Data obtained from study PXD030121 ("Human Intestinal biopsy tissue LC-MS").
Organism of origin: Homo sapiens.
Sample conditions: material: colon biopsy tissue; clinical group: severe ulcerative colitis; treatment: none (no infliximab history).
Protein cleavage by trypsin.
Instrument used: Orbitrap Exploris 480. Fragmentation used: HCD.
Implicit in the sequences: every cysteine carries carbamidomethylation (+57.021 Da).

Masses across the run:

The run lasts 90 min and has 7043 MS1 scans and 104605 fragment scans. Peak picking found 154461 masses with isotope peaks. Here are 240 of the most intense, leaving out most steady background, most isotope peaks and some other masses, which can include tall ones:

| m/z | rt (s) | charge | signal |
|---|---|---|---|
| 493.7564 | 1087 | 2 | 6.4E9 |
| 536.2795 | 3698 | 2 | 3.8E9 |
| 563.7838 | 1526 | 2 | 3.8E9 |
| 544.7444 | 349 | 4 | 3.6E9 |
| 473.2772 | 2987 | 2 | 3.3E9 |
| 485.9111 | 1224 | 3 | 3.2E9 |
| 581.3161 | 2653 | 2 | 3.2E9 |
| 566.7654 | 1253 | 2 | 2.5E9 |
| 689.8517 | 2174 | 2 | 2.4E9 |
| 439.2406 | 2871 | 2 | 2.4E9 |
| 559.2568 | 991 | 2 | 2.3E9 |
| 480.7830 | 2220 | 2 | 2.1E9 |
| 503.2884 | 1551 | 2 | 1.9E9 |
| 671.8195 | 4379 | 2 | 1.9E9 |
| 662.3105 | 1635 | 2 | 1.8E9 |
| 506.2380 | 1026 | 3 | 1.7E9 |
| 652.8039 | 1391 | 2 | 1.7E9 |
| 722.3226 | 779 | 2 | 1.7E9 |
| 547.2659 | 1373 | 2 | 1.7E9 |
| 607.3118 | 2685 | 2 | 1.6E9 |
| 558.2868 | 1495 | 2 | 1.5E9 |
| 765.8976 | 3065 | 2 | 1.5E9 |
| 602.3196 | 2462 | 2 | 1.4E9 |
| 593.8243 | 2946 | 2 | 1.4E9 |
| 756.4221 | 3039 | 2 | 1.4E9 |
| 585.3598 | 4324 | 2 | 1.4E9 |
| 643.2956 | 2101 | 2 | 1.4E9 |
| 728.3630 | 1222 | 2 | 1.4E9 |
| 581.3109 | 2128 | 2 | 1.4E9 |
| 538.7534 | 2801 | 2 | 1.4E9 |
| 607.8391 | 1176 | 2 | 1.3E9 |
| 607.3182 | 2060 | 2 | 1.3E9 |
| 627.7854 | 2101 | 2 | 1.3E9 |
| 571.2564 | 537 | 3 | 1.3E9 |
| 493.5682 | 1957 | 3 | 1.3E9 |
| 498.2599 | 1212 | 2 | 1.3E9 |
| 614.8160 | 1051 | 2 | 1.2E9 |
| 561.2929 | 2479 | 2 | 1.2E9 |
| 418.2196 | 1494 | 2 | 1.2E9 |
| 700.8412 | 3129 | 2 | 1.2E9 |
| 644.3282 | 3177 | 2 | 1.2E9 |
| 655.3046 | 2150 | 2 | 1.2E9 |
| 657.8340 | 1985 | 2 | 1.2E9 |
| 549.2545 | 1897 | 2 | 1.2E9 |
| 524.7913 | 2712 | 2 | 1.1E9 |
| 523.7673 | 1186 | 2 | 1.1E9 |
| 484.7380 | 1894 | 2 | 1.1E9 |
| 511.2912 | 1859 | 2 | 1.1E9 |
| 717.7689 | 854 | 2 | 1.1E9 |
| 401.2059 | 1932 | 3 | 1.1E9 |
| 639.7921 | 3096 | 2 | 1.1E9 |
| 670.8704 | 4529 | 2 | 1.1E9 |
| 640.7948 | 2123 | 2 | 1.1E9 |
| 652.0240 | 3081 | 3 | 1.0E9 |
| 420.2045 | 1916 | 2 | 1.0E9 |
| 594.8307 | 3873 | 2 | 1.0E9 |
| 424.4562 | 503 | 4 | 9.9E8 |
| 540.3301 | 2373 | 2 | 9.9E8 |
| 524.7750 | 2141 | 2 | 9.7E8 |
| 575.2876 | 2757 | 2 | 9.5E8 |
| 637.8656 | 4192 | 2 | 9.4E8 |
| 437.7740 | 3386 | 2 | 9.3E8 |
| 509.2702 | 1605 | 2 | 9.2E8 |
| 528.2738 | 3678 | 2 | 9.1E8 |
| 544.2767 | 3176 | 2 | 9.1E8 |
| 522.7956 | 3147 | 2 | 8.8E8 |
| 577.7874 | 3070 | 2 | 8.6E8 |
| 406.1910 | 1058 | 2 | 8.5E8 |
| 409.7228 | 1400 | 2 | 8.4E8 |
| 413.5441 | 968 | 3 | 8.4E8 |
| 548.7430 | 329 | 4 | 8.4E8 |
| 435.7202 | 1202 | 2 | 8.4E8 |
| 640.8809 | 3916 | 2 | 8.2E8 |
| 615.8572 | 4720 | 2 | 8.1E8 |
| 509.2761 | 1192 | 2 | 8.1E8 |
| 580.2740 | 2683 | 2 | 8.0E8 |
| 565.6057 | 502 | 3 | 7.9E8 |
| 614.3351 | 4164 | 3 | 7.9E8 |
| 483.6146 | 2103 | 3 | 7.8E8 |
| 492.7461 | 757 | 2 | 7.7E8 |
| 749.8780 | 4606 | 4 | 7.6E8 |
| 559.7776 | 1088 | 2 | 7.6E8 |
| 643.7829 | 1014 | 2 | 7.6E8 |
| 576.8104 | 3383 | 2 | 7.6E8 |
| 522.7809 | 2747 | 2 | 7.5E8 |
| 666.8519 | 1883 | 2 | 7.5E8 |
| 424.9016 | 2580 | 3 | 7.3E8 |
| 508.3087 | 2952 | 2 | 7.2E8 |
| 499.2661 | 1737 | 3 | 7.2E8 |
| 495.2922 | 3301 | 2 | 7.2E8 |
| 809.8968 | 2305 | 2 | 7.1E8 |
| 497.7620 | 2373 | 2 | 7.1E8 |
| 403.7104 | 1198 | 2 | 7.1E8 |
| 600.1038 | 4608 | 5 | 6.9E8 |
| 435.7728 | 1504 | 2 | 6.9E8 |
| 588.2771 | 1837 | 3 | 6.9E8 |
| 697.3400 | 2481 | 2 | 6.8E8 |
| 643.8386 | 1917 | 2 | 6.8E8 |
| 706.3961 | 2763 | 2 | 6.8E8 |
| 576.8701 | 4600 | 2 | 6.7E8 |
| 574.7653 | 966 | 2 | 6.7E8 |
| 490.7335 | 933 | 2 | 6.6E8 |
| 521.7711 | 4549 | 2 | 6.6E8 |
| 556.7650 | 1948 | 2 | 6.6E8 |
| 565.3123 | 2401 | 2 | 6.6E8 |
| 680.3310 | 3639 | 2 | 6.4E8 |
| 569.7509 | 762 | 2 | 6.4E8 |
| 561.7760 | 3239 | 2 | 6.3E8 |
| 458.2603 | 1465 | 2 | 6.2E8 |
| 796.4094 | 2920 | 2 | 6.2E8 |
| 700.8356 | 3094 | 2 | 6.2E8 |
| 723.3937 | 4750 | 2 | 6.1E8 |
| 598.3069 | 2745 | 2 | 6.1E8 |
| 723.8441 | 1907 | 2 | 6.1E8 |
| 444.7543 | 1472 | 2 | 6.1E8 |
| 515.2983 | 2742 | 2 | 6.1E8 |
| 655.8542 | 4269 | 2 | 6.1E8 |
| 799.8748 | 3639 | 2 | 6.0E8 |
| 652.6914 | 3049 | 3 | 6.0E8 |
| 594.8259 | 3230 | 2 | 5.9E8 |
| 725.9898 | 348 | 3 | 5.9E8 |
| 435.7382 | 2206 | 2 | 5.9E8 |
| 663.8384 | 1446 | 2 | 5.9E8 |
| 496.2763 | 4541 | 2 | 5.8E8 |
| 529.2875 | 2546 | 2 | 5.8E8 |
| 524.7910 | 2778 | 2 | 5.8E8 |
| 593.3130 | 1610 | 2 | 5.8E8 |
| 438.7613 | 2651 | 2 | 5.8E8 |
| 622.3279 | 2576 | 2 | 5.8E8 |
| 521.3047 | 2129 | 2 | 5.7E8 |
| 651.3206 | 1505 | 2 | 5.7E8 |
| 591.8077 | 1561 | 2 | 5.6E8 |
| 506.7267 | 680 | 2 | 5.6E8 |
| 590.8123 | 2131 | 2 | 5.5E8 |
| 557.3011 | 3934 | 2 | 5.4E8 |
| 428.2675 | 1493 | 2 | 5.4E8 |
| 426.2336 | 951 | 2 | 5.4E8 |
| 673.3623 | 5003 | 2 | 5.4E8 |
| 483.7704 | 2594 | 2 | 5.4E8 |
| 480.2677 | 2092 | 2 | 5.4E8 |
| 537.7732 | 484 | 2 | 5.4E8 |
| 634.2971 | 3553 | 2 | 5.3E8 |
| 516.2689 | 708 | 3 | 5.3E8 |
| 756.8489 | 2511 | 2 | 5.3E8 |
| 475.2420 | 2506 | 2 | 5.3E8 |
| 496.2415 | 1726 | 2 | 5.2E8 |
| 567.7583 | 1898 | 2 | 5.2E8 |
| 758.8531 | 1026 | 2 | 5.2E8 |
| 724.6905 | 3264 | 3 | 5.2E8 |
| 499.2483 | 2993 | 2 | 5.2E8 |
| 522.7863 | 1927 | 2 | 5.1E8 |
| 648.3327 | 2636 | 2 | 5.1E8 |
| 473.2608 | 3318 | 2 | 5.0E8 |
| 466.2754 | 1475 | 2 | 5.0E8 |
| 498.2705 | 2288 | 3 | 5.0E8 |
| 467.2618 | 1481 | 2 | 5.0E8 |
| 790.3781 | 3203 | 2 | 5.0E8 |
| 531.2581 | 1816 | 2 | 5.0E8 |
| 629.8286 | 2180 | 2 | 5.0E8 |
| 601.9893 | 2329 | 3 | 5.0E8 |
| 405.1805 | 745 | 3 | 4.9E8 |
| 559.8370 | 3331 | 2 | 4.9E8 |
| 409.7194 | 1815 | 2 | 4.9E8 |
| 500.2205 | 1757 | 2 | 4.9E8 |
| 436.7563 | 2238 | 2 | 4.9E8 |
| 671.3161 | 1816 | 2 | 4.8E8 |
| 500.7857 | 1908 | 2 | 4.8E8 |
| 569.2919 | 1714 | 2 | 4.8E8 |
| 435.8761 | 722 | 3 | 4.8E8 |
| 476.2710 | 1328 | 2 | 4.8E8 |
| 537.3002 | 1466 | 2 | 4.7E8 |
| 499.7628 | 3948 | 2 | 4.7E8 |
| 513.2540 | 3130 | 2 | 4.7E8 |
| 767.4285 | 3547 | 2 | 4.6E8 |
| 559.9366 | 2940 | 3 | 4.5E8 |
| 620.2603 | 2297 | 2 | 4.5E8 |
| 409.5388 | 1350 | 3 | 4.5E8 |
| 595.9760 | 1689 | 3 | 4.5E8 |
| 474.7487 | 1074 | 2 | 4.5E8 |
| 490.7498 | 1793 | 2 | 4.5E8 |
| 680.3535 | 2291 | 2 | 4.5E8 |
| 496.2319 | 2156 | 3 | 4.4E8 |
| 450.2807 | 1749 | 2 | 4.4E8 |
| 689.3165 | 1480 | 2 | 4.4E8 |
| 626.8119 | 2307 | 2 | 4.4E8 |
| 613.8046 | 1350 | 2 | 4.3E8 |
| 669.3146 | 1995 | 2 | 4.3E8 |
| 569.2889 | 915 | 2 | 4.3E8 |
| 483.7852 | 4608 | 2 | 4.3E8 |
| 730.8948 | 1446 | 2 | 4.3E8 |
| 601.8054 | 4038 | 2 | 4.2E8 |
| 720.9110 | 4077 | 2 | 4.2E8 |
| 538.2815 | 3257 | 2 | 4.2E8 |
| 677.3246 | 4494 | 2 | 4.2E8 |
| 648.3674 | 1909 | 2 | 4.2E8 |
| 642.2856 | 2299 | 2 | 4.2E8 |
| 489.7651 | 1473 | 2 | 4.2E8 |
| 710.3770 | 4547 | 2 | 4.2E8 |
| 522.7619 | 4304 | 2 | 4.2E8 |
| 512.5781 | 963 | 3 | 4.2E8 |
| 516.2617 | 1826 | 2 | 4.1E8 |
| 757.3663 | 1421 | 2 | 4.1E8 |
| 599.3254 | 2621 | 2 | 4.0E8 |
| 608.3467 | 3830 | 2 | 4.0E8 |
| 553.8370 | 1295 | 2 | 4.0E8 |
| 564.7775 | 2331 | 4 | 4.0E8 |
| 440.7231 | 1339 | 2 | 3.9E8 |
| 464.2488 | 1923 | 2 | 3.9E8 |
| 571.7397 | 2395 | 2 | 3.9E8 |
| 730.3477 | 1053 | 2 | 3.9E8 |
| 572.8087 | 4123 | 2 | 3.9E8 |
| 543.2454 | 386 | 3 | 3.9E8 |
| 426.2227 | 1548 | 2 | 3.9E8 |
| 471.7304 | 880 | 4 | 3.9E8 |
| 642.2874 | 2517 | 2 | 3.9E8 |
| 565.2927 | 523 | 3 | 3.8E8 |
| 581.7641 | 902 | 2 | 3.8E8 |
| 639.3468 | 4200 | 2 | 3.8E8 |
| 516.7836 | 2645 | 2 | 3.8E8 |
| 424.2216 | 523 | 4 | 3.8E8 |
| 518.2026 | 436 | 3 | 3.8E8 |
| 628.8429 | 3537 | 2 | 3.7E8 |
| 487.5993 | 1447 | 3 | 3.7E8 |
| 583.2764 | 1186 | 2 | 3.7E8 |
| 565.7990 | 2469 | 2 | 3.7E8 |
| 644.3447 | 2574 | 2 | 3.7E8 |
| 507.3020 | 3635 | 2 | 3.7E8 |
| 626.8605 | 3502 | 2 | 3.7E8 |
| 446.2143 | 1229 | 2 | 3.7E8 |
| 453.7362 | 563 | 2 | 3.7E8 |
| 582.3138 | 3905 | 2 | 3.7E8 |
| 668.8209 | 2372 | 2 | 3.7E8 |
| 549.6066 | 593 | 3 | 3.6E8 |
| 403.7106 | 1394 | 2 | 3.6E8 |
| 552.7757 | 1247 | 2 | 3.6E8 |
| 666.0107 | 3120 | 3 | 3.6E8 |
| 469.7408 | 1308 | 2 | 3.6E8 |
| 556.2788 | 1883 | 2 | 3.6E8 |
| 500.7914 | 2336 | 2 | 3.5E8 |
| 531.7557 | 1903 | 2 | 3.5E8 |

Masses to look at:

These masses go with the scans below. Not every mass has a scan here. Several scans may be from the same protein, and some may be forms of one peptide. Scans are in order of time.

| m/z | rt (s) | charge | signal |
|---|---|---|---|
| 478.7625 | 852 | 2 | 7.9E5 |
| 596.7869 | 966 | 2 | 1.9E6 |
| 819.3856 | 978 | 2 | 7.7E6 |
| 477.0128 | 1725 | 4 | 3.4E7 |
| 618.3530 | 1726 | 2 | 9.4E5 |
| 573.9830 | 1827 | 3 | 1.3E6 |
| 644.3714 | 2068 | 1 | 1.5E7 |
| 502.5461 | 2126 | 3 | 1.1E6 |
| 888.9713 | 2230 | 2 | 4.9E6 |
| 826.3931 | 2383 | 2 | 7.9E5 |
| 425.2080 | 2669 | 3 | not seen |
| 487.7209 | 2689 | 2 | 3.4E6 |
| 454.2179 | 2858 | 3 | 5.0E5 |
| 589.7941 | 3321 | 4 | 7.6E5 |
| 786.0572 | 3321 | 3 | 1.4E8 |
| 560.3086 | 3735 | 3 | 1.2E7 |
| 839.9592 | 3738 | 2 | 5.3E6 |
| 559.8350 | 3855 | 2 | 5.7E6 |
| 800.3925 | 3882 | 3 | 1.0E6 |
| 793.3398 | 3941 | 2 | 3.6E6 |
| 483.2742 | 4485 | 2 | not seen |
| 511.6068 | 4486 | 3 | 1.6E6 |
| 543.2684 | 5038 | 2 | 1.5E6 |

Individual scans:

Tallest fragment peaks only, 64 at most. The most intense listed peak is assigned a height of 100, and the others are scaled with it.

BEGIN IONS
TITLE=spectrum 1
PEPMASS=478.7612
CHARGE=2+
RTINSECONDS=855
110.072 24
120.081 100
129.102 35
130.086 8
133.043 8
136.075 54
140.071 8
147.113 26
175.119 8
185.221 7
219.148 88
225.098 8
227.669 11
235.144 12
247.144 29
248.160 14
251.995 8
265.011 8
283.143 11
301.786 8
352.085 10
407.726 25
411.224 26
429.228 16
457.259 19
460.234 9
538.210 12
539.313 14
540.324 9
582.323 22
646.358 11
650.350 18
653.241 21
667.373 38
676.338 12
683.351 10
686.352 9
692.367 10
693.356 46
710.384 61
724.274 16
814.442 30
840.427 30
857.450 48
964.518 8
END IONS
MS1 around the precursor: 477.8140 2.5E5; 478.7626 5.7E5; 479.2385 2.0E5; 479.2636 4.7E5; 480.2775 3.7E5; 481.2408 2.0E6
Likeliest peptide: VFQK(+43.01)YTK
Confidence in the match: 90%
Protein: Annexin A1 (ANXA1, P04083)
Annotation: F immonium (120.08) | y1-H2O (129.10) | y1-NH3 (130.09) | Y immonium (136.08) | y1 (147.11) | a2 (219.15) | b2 (247.14) | y2 (248.16) | y3 (411.22) | y6²⁺ (429.23) | y4 (582.32) | y5-H2O (692.37) | y5-NH3 (693.36) | y5 (710.38) | y6-NH3 (840.43) | y6 (857.45)

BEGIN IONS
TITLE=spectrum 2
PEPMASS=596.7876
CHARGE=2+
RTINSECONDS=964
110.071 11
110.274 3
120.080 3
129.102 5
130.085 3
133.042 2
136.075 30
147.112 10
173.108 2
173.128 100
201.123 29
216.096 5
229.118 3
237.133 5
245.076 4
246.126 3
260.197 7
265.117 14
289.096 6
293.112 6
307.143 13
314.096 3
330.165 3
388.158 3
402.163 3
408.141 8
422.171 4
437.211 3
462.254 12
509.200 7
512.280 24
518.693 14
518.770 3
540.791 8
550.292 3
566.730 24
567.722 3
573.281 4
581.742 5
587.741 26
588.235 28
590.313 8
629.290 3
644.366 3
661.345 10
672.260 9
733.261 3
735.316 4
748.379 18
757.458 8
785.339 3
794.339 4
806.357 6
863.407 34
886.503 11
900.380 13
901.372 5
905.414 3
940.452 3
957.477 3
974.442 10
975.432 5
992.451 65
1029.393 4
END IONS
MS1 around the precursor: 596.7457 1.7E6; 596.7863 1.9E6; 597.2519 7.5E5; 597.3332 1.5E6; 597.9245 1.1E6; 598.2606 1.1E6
Likeliest peptide: SIEDSAQSDLK
Confidence in the match: 99%
Protein: Gamma-interferon-inducible protein 16 (IFI16, Q16666)
Annotation: y1-H2O (129.10) | y1-NH3 (130.09) | y1 (147.11) | a2 (173.13) | b2 (201.12) | int. QS (216.10) | int. DL (229.12) | int. ED (245.08) | y2 (260.20) | b3 (330.17) | int. DSAQ (402.16) | y4 (462.25) | y5-NH3 (573.28) | y5 (590.31) | y6 (661.35) | y7 (748.38) | y8 (863.41) | y9-H2O (974.44) | y9-NH3 (975.43) | y9 (992.45)

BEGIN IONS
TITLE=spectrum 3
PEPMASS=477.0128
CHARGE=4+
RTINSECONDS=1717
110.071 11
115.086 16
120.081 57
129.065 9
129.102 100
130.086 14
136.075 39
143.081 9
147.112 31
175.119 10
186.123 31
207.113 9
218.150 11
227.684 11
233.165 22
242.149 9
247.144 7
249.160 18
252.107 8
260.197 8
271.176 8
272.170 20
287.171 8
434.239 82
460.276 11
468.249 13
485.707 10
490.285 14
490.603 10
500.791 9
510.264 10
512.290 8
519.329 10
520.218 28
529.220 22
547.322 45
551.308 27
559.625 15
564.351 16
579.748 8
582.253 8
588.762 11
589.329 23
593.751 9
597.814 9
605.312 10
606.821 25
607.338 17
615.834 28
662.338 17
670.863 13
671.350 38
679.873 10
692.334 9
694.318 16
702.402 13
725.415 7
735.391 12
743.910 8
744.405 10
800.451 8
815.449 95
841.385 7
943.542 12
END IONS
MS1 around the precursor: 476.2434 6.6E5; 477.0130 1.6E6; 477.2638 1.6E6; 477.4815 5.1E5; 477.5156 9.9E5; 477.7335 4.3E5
Likeliest peptide: KAAYLQETGKPLDETLK
Confidence in the match: 99%
Protein: Annexin A1 (ANXA1, P04083)
Annotation: int. AA-CO (115.09) | y1-H2O (129.10) | y1-NH3 (130.09) | Y immonium (136.08) | int. AA (143.08) | y1 (147.11) | int. GK (186.12) | int. LQ (242.15) | y2 (260.20) | b3 (271.18) | int. TGK (287.17) | b4 (434.24) | y4 (490.29) | y9²⁺ (500.79) | a5 (519.33) | b5 (547.32) | y10²⁺ (551.31) | y5 (605.31) | y11-H2O²⁺ (606.82) | y11²⁺ (615.83) | y12-H2O²⁺ (670.86) | y12-NH3²⁺ (671.35) | y7 (815.45) | y8 (943.54)

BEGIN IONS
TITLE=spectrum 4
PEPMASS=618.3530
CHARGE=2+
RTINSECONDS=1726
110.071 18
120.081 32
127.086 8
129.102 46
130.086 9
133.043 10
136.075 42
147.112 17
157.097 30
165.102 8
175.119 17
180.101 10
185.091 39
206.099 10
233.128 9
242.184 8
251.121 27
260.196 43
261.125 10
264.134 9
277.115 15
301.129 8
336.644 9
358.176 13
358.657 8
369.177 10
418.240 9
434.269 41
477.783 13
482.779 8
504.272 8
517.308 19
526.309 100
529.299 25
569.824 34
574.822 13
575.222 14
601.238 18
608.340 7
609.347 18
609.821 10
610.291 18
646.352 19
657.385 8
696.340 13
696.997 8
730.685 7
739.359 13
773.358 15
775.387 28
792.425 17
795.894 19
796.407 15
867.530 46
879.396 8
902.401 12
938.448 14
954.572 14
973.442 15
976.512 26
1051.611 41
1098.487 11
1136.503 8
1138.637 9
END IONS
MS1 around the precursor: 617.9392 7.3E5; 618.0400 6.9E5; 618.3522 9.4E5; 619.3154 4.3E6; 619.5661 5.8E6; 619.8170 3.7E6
Likeliest peptide: PSPSPIKPGDIK
Confidence in the match: 99%
Protein: Ubiquitin recognition factor in ER-associated degradation protein 1 (UFD1, Q92890)
Annotation: y1-H2O (129.10) | y1-NH3 (130.09) | y1 (147.11) | a2 (157.10) | b2 (185.09) | y2-H2O (242.18) | y2 (260.20) | b3-H2O (264.13) | b4 (369.18) | y8²⁺ (434.27) | y9²⁺ (477.78) | y10-H2O²⁺ (517.31) | y10²⁺ (526.31) | y5 (529.30) | y11²⁺ (569.82) | int. PIKPGD (608.34) | p-H2O²⁺ (609.35) | y6 (657.39) | y8 (867.53) | y9 (954.57) | b10 (976.51) | y10 (1051.61) | y11 (1138.64)

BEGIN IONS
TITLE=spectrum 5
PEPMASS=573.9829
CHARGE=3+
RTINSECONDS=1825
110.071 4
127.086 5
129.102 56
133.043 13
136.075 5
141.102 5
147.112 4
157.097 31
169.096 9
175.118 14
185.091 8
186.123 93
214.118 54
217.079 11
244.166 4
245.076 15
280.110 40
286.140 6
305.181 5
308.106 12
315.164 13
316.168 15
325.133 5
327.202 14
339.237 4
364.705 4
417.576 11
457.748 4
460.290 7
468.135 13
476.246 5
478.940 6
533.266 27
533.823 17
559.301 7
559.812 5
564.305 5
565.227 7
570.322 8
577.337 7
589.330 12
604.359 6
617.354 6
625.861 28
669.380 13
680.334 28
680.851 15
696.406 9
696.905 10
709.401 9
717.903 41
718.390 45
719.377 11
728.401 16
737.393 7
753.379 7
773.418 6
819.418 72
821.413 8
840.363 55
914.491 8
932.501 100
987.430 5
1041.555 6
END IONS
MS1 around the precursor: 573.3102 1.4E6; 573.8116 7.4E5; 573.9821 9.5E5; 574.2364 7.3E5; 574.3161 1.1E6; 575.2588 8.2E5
Likeliest peptide: GVEPSPSPIKPGDIK(+43.01)R
Confidence in the match: 80%
Lower-ranked matches: none of these (prob. 20%)
Protein: Ubiquitin recognition factor in ER-associated degradation protein 1 (UFD1, Q92890), if the peptide is right
Annotation: a2 (129.10) | b2 (157.10) | y1 (175.12) | b3 (286.14) | int. PIK (339.24) | y6²⁺ (364.71) | y13³⁺ (478.94) | y9²⁺ (533.82) | y10²⁺ (577.34) | y11-NH3²⁺ (617.35) | y11²⁺ (625.86) | y12²⁺ (669.38) | y13-NH3²⁺ (709.40) | y13²⁺ (717.90) | y6 (728.40) | b15²⁺ (773.42)

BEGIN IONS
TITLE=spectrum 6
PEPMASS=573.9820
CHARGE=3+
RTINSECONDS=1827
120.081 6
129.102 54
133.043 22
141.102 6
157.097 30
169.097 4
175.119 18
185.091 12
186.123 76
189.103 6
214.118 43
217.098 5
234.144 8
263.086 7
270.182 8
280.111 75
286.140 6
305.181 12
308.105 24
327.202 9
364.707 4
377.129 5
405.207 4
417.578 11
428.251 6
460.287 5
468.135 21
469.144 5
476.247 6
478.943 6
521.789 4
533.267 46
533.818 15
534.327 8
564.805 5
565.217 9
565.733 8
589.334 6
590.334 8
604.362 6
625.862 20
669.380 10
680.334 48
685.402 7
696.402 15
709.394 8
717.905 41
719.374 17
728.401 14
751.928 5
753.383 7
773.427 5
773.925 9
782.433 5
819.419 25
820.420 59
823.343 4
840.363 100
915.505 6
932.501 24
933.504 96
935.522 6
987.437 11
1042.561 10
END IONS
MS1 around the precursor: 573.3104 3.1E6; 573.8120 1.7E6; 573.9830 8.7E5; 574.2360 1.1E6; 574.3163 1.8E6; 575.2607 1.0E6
Likeliest peptide: GVEPSPSPIKPGDIK(+43.01)R
Confidence in the match: 35%
Lower-ranked matches: none of these (prob. 65%)
Protein: Ubiquitin recognition factor in ER-associated degradation protein 1 (UFD1, Q92890), if the peptide is right
Annotation: a2 (129.10) | b2 (157.10) | y1 (175.12) | b3 (286.14) | y6²⁺ (364.71) | y13³⁺ (478.94) | y9²⁺ (533.82) | b12-H2O²⁺ (564.81) | y11²⁺ (625.86) | y12²⁺ (669.38) | y13-NH3²⁺ (709.39) | y13²⁺ (717.91) | y6 (728.40) | b15²⁺ (773.43) | y14-NH3²⁺ (773.93) | y14²⁺ (782.43)

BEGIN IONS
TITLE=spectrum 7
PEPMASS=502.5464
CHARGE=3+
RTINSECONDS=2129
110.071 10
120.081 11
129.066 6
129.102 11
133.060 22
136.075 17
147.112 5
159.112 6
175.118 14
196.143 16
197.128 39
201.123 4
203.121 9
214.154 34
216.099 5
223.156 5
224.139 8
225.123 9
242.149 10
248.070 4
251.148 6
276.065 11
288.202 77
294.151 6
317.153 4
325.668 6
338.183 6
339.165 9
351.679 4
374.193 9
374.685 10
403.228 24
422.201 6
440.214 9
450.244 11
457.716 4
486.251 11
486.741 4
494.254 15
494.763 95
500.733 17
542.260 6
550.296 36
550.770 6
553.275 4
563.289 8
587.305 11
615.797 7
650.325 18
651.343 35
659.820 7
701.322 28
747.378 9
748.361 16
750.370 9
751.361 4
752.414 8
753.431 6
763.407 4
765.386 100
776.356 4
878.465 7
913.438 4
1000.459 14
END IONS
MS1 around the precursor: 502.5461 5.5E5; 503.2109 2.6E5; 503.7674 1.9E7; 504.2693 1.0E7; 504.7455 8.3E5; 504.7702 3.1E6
Likeliest peptide: DCMVSYYHFQR
Confidence in the match: 99%
Protein: Sulfotransferase 1C2 (SULT1C2, O00338)
Annotation: H immonium (110.07) | F immonium (120.08) | Y immonium (136.08) | y1 (175.12) | a2 (248.07) | b2 (276.07) | y4²⁺ (294.15) | y3 (450.24) | y7²⁺ (500.73) | y4 (587.31) | y9²⁺ (615.80) | y5 (750.37) | y6 (913.44) | y7 (1000.46)

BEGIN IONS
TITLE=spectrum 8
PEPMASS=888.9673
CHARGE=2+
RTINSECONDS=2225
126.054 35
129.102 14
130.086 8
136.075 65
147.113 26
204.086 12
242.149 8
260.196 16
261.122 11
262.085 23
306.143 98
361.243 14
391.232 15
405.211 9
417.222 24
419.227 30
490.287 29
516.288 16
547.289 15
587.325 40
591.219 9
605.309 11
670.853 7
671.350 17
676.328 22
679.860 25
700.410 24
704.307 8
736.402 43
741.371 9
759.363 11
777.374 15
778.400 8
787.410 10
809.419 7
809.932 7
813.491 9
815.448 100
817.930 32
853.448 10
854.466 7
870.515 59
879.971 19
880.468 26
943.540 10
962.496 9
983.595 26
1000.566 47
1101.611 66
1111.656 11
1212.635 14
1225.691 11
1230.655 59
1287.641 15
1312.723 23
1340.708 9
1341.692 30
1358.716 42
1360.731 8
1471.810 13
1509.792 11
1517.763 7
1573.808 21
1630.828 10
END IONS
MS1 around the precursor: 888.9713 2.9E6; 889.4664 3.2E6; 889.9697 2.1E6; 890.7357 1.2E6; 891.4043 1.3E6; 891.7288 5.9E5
Against scan 3, the neutral mass is about 128.10 Da lighter. Recurring here: that scan's y1, y2, y4, y5, y7 and y8. Shifted by that mass: that scan's b4 to 306.14 (b3 here), b5 to 419.23 (b4 here).
Likeliest peptide: AAYLQETGKPLDETLK
Confidence in the match: 99%
Protein: Annexin A1 (ANXA1, P04083)
Annotation: y1-H2O (129.10) | y1-NH3 (130.09) | Y immonium (136.08) | y1 (147.11) | int. LQ (242.15) | y2 (260.20) | b3 (306.14) | y3 (361.24) | a4 (391.23) | int. YLQ (405.21) | b4 (419.23) | y4 (490.29) | b5 (547.29) | y5 (605.31) | y12-H2O²⁺ (670.85) | y12-NH3²⁺ (671.35) | b6 (676.33) | y12²⁺ (679.86) | y13²⁺ (736.40) | b7 (777.37) | y14-NH3²⁺ (809.42) | y7 (815.45) | y14²⁺ (817.93) | y15²⁺ (853.45) | p-H2O²⁺ (879.97) | p-NH3²⁺ (880.47) | y8 (943.54) | b9 (962.50) | y9 (1000.57) | y10 (1101.61) | y11-H2O (1212.64) | y11 (1230.66) | b12 (1287.64) | y12-H2O (1340.71) | y12-NH3 (1341.69) | y12 (1358.72) | y13 (1471.81) | b14 (1517.76) | b15 (1630.83)

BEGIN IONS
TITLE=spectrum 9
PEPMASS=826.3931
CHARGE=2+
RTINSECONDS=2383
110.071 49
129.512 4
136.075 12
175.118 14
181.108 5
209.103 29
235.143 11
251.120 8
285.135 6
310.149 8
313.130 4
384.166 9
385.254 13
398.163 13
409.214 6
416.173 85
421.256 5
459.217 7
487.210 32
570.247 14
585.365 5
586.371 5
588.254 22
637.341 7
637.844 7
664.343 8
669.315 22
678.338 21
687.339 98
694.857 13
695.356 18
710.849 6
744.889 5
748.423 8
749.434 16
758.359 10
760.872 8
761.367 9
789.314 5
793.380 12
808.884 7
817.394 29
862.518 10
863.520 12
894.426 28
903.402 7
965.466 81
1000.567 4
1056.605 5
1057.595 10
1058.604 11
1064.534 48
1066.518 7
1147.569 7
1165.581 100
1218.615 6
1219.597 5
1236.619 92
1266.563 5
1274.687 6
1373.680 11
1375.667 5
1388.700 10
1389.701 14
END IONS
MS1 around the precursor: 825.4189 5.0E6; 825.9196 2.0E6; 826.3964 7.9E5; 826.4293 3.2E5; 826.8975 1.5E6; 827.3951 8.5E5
Likeliest peptide: MFHATVATENEVFR
Confidence in the match: 99%
Protein: Gamma-interferon-inducible protein 16 (IFI16, Q16666)
Annotation: H immonium (110.07) | y1 (175.12) | int. HA-CO (181.11) | int. HA (209.10) | a2 (251.12) | int. FH (285.14) | int. HAT (310.15) | b3-H2O (398.16) | b3 (416.17) | y3 (421.26) | a4 (459.22) | b4 (487.21) | b5-H2O (570.25) | b5 (588.25) | y5 (664.34) | b6-H2O (669.32) | y12-H2O²⁺ (678.34) | b7 (758.36) | y13²⁺ (760.87) | y6 (793.38) | p-H2O²⁺ (817.39) | y7 (894.43) | y8 (965.47) | y9 (1064.53) | y10-H2O (1147.57) | y10 (1165.58) | y11-H2O (1218.62) | y11-NH3 (1219.60) | y11 (1236.62) | y12 (1373.68)

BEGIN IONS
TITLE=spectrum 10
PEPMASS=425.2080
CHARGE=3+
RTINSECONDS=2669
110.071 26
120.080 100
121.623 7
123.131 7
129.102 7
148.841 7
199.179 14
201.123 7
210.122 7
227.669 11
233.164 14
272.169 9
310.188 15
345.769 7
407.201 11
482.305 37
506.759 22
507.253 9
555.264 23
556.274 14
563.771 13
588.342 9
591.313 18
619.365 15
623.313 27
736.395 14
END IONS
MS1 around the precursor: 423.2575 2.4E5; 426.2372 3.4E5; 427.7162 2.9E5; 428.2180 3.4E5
Likeliest peptide: FNMFDHPIPR
Confidence in the match: 99%
Protein: Ubiquitin recognition factor in ER-associated degradation protein 1 (UFD1, Q92890)
Annotation: H immonium (110.07) | F immonium (120.08) | y2 (272.17) | y5²⁺ (310.19) | y4 (482.31) | y8²⁺ (506.76) | y9-NH3²⁺ (555.26) | y9²⁺ (563.77) | y5 (619.37)

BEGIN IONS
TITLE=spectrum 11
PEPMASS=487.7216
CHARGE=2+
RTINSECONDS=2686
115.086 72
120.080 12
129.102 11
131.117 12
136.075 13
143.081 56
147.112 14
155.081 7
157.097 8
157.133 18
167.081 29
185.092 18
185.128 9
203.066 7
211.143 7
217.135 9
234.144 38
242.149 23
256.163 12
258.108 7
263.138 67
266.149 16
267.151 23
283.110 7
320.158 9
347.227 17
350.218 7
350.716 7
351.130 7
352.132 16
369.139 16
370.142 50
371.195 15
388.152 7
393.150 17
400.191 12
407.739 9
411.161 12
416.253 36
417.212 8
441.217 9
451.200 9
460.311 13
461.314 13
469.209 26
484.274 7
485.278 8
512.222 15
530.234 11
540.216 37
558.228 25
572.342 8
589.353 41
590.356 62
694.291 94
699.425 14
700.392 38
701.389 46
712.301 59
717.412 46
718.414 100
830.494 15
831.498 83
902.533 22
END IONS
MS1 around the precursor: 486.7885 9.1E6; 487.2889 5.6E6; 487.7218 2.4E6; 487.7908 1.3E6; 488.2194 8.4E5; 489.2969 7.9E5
Likeliest peptide: EGSHFPGPF
Confidence in the match: 99%
Protein: Gamma-interferon-inducible protein 16 (IFI16, Q16666)
Annotation: F immonium (120.08) | y2 (263.14) | y3 (320.16) | b4-H2O (393.15) | b4 (411.16) | y4 (417.21) | a5 (530.23) | b5-H2O (540.22) | b5 (558.23) | b7-H2O (694.29) | b7 (712.30)

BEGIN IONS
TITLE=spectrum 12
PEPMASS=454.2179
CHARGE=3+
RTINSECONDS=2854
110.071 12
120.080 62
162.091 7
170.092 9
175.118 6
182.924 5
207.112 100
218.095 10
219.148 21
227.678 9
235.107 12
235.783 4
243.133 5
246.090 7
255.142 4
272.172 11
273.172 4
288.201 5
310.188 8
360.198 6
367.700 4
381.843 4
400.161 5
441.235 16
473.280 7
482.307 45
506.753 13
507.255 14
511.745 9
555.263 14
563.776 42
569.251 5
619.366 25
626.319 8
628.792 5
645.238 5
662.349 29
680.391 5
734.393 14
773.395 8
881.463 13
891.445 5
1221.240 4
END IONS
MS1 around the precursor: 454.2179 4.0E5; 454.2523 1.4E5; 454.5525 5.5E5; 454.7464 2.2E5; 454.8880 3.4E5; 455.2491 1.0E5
Against scan 10, the neutral mass is about 87.03 Da heavier. The peaks in common include that scan's y2, y4, y5, y5²⁺, y8²⁺ and y9²⁺.
Likeliest peptide: SFNMFDHPIPR
Confidence in the match: 99%
Protein: Ubiquitin recognition factor in ER-associated degradation protein 1 (UFD1, Q92890)
Annotation: H immonium (110.07) | F immonium (120.08) | y1 (175.12) | a2 (207.11) | int. NM-CO (218.10) | b2 (235.11) | int. NM (246.09) | y2-NH3 (255.14) | y2 (272.17) | y5²⁺ (310.19) | y6²⁺ (367.70) | int. FDH (400.16) | y7²⁺ (441.24) | y4 (482.31) | y8²⁺ (506.75) | y8²⁺ isotope (507.26) | y9-NH3²⁺ (555.26) | y9²⁺ (563.78) | y5 (619.37) | y10-NH3²⁺ (628.79) | y6 (734.39) | y7 (881.46)

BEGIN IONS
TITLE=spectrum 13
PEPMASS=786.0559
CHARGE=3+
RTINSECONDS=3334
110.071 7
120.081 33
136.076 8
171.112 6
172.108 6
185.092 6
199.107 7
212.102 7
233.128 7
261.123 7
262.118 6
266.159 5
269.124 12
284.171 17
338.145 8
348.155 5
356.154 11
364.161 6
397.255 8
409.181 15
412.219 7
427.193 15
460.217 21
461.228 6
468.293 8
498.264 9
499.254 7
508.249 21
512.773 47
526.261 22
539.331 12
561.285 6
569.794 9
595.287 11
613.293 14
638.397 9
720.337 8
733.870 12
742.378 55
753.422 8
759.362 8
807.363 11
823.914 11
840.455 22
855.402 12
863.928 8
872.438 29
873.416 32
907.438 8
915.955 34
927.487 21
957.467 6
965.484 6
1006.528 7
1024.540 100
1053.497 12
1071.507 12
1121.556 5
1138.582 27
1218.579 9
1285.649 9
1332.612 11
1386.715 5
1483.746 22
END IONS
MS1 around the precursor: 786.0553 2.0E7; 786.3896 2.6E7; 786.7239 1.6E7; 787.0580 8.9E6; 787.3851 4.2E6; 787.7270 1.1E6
Likeliest peptide: GGPGSAVSPYPTFNPSSDVAALHK
Confidence in the match: 99%
Protein: Annexin A1 (ANXA1, P04083)
Annotation: H immonium (110.07) | F immonium (120.08) | Y immonium (136.08) | int. AV (171.11) | int. SP (185.09) | int. PT (199.11) | b3 (212.10) | int. PY-CO (233.13) | int. PY (261.12) | int. FN (262.12) | y2-H2O (266.16) | b4 (269.12) | y2 (284.17) | b5-H2O (338.15) | int. SPY (348.16) | b5 (356.15) | y3 (397.26) | b6-H2O (409.18) | y8-NH3²⁺ (412.22) | b6 (427.19) | int. PTFN (460.22) | y4 (468.29) | a7 (498.26) | b7-H2O (508.25) | y10²⁺ (512.77) | b7 (526.26) | y5 (539.33) | y11-NH3²⁺ (561.29) | y11²⁺ (569.79) | b8-H2O (595.29) | b8 (613.29) | y6 (638.40) | int. PYPTFN (720.34) | y14-NH3²⁺ (733.87) | y14²⁺ (742.38) | y7 (753.42) | y15²⁺ (823.91) | y8 (840.46) | b10-H2O (855.40) | y16-NH3²⁺ (863.93) | y16²⁺ (872.44) | b10 (873.42) | y17-NH3²⁺ (907.44) | y17²⁺ (915.96) | y9 (927.49) | y18²⁺ (965.48) | y10-H2O (1006.53) | y10 (1024.54) | b12-H2O (1053.50) | b12 (1071.51) | y22²⁺ (1121.56) | y11 (1138.58) | b13 (1218.58) | y12 (1285.65) | b14 (1332.61) | y14 (1483.75)

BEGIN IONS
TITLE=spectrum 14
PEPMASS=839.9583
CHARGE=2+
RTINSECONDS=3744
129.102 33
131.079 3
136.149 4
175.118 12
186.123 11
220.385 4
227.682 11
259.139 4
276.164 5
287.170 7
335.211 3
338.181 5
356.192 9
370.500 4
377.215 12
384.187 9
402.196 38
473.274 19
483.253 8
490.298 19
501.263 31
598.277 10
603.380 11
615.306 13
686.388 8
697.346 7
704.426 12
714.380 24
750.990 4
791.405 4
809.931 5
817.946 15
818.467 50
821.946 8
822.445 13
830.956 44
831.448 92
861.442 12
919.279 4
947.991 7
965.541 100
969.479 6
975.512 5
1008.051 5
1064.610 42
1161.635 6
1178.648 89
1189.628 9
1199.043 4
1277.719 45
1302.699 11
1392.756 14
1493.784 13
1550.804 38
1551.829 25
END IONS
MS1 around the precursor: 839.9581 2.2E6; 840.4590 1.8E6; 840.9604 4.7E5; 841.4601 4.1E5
Likeliest peptide: KGTDVNVFNTILTTR
Confidence in the match: 99%
Protein: Annexin A1 (ANXA1, P04083)
Annotation: y1 (175.12) | b2 (186.12) | y2-NH3 (259.14) | y2 (276.16) | b3 (287.17) | y3 (377.22) | b4-H2O (384.19) | b4 (402.20) | y4-NH3 (473.27) | b5-H2O (483.25) | y4 (490.30) | b5 (501.26) | b6-NH3 (598.28) | y5 (603.38) | b6 (615.31) | b7-NH3 (697.35) | y6 (704.43) | b7 (714.38) | y7 (818.47) | p-H2O²⁺ (830.96) | p-NH3²⁺ (831.45) | b8 (861.44) | y8 (965.54) | y9 (1064.61) | y10-NH3 (1161.64) | y10 (1178.65) | b11 (1189.63) | y11 (1277.72) | b12 (1302.70) | y12 (1392.76) | y13 (1493.78) | y14 (1550.80)

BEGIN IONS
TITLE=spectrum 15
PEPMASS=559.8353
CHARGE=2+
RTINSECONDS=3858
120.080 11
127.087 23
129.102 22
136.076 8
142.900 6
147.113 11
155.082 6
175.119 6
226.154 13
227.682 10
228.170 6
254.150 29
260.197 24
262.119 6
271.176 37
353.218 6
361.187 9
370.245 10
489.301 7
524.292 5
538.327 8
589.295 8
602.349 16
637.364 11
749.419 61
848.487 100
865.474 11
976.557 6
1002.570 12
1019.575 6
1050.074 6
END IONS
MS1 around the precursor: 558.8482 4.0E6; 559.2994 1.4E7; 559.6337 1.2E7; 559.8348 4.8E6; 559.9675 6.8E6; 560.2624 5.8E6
Likeliest peptide: VK(+43.01)VFNIDLK
Confidence in the match: 90%
Protein: Gamma-interferon-inducible protein 16 (IFI16, Q16666)
Annotation: F immonium (120.08) | y1-H2O (129.10) | y1 (147.11) | b2-NH3 (254.15) | y2 (260.20) | int. FN (262.12) | b2 (271.18) | b3-NH3 (353.22) | int. VFN (361.19) | b3 (370.25) | y5 (602.35) | y6 (749.42) | y7 (848.49) | y8-NH3 (1002.57)

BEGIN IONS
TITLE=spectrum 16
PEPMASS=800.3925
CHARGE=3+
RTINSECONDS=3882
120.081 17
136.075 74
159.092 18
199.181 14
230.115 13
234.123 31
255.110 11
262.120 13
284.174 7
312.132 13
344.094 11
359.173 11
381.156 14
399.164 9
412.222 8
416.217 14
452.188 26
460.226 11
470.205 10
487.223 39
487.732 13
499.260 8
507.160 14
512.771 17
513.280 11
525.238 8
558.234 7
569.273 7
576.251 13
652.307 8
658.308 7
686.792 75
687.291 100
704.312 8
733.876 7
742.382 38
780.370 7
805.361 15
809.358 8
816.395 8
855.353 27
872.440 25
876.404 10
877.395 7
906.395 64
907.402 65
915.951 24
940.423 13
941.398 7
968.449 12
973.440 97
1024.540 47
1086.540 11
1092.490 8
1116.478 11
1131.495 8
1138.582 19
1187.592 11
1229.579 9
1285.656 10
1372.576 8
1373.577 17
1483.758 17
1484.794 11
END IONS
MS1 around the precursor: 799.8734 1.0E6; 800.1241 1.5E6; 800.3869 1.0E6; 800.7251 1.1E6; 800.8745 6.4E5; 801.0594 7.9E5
Likeliest peptide: (+43.01)-GGPGSAVSPYPTFNPSSDVAALHK
Confidence in the match: 35%
Lower-ranked matches: none of these (prob. 65%)
Protein: Annexin A1 (ANXA1, P04083), if the peptide is right
Annotation: F immonium (120.08) | Y immonium (136.08) | b3 (255.11) | y2 (284.17) | b4 (312.13) | int. FNP (359.17) | b5-H2O (381.16) | b5 (399.16) | y8-NH3²⁺ (412.22) | b6-H2O (452.19) | b6 (470.21) | y10²⁺ (512.77) | b7 (569.27) | y14-NH3²⁺ (733.88) | y14²⁺ (742.38) | y16²⁺ (872.44) | y17²⁺ (915.95) | y10 (1024.54) | y11 (1138.58) | y12 (1285.66) | y14 (1483.76)

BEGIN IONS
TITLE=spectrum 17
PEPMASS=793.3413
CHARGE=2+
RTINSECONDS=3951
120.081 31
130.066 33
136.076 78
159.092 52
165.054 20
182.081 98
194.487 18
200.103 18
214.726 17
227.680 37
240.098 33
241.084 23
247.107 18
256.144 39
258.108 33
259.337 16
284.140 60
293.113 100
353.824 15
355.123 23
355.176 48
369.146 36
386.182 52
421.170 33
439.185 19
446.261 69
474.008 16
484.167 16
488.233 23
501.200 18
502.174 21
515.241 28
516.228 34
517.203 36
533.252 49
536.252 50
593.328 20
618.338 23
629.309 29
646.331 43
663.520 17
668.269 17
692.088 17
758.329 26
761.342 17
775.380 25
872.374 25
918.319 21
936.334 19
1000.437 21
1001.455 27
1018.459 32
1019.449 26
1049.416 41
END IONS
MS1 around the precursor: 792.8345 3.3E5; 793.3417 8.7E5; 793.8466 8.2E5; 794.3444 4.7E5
Likeliest peptide: QAWFIENEEQEY
Confidence in the match: 99%
Protein: Annexin A1 (ANXA1, P04083)
Annotation: F immonium (120.08) | Y immonium (136.08) | W immonium (159.09) | y1 (182.08) | b2 (200.10) | int. EQ-H2O (240.10) | int. EQ (258.11) | y2-H2O (293.11) | b3 (386.18) | y3-H2O (421.17) | y3 (439.19) | b4-H2O (515.24) | b4-NH3 (516.23) | b4 (533.25) | a5 (618.34) | b5-NH3 (629.31) | b5 (646.33) | b6 (775.38) | b8-H2O (1000.44) | b8-NH3 (1001.46) | b8 (1018.46)

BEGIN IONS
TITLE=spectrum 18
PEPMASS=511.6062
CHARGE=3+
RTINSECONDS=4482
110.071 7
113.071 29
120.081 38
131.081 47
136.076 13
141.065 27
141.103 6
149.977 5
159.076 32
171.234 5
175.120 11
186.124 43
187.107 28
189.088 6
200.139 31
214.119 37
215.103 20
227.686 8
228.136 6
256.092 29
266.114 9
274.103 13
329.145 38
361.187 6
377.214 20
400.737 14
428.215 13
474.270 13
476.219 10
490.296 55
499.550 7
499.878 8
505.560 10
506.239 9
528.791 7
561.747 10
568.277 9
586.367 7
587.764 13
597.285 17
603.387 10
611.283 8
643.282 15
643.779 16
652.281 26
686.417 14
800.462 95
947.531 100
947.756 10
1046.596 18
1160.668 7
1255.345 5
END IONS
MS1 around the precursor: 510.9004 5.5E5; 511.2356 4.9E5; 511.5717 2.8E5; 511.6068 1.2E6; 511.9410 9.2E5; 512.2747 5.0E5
Against scan 14, this peptide measures about 146.11 Da lighter. The peaks in common include that scan's y1, y3, y4 and y5.
Likeliest peptide: GTDVNVFNT(-18.01)ILTTR
Confidence in the match: 90%
Protein: Annexin A1 (ANXA1, P04083)
Annotation: F immonium (120.08) | a2 (131.08) | b2-H2O (141.07) | b2 (159.08) | y1 (175.12) | int. VN-CO (186.12) | int. DV-CO (187.11) | int. VN (214.12) | int. DV (215.10) | b3-H2O (256.09) | b3 (274.10) | int. DVN (329.15) | int. NVF (361.19) | y3 (377.21) | y7²⁺ (400.74) | int. DVNV (428.22) | y8²⁺ (474.27) | y4 (490.30) | b6-H2O (568.28) | y5 (603.39) | y6 (686.42) | y7 (800.46) | y8 (947.53) | y9 (1046.60)

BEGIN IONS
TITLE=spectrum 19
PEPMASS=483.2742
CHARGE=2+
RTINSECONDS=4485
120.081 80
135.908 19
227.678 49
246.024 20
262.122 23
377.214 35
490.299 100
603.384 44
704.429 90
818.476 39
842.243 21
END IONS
Compared with scan 14, this peptide measures about 713.37 Da lighter. The peaks in common include scan 14's y3, y4, y5, y6 and y7.
Likeliest peptide: FNTILTTR
Confidence in the match: 99%
Protein: Annexin A1 (ANXA1, P04083)
Annotation: F immonium (120.08) | b2 (262.12) | y3 (377.21) | y4 (490.30) | y5 (603.38) | y6 (704.43) | y7 (818.48)

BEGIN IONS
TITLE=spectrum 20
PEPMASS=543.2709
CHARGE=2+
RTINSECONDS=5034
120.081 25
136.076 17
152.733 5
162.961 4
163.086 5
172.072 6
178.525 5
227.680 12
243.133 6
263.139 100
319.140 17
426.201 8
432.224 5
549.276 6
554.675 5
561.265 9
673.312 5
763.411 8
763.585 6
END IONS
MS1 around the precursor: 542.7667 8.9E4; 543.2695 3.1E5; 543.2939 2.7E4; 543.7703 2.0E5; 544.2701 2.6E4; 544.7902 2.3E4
Likeliest peptide: NGFLEVYPF
Confidence in the match: 99%
Protein: Gamma-interferon-inducible protein 16 (IFI16, Q16666)
Annotation: F immonium (120.08) | Y immonium (136.08) | b2 (172.07) | int. LE (243.13) | y2 (263.14) | b3 (319.14) | y3 (426.20) | b4 (432.22) | b5 (561.27)

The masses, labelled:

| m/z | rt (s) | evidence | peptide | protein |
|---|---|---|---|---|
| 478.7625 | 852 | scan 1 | VFQK(+43.01)YTK | ANXA1 |
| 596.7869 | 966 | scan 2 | SIEDSAQSDLK | IFI16 |
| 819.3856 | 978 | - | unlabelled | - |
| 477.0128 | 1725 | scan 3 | KAAYLQETGKPLDETLK | ANXA1 |
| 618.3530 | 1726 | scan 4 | PSPSPIKPGDIK | UFD1 |
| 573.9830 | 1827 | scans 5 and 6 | GVEPSPSPIKPGDIK(+43.01)R (uncertain) | UFD1, if the peptide is right |
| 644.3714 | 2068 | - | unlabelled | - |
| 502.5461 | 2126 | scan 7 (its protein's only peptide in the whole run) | DCMVSYYHFQR | SULT1C2 (rests on one peptide) |
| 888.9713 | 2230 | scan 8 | AAYLQETGKPLDETLK | ANXA1 |
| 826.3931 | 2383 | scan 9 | MFHATVATENEVFR | IFI16 |
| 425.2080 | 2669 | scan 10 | FNMFDHPIPR | UFD1 |
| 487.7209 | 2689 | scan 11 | EGSHFPGPF | IFI16 |
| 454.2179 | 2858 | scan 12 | SFNMFDHPIPR | UFD1 |
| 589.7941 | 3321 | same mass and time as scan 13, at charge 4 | GGPGSAVSPYPTFNPSSDVAALHK | ANXA1 |
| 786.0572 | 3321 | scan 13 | GGPGSAVSPYPTFNPSSDVAALHK | ANXA1 |
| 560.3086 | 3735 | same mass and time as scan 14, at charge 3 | KGTDVNVFNTILTTR | ANXA1 |
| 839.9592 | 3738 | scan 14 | KGTDVNVFNTILTTR | ANXA1 |
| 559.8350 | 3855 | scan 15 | VK(+43.01)VFNIDLK | IFI16 |
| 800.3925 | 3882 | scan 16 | (+43.01)-GGPGSAVSPYPTFNPSSDVAALHK (only a guess) | ANXA1, if the peptide is right |
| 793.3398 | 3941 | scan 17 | QAWFIENEEQEY | ANXA1 |
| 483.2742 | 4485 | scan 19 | FNTILTTR | ANXA1 |
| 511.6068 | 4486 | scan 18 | GTDVNVFNT(-18.01)ILTTR | ANXA1 |
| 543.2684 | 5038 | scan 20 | NGFLEVYPF | IFI16 |

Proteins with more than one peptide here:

- Scans 1, 3, 8, 13, 14, 17, 18 and 19: 8 peptides of Annexin A1 (ANXA1, P04083). These scans cover residues 10-21, 30-53, 81-97, 214-228 and 236-242 of its 346 residues. Scan 16 may belong here too.
- Scans 2, 9, 11, 15 and 20: 5 peptides of Gamma-interferon-inducible protein 16 (IFI16, Q16666). These scans cover residues 463-471, 568-578, 599-621 and 639-647 of its 785 residues.
- Scans 4, 10 and 12: 3 peptides of Ubiquitin recognition factor in ER-associated degradation protein 1 (UFD1, Q92890). These scans cover residues 3-13 and 244-255 of its 307 residues. Scans 5 and 6 may belong here too.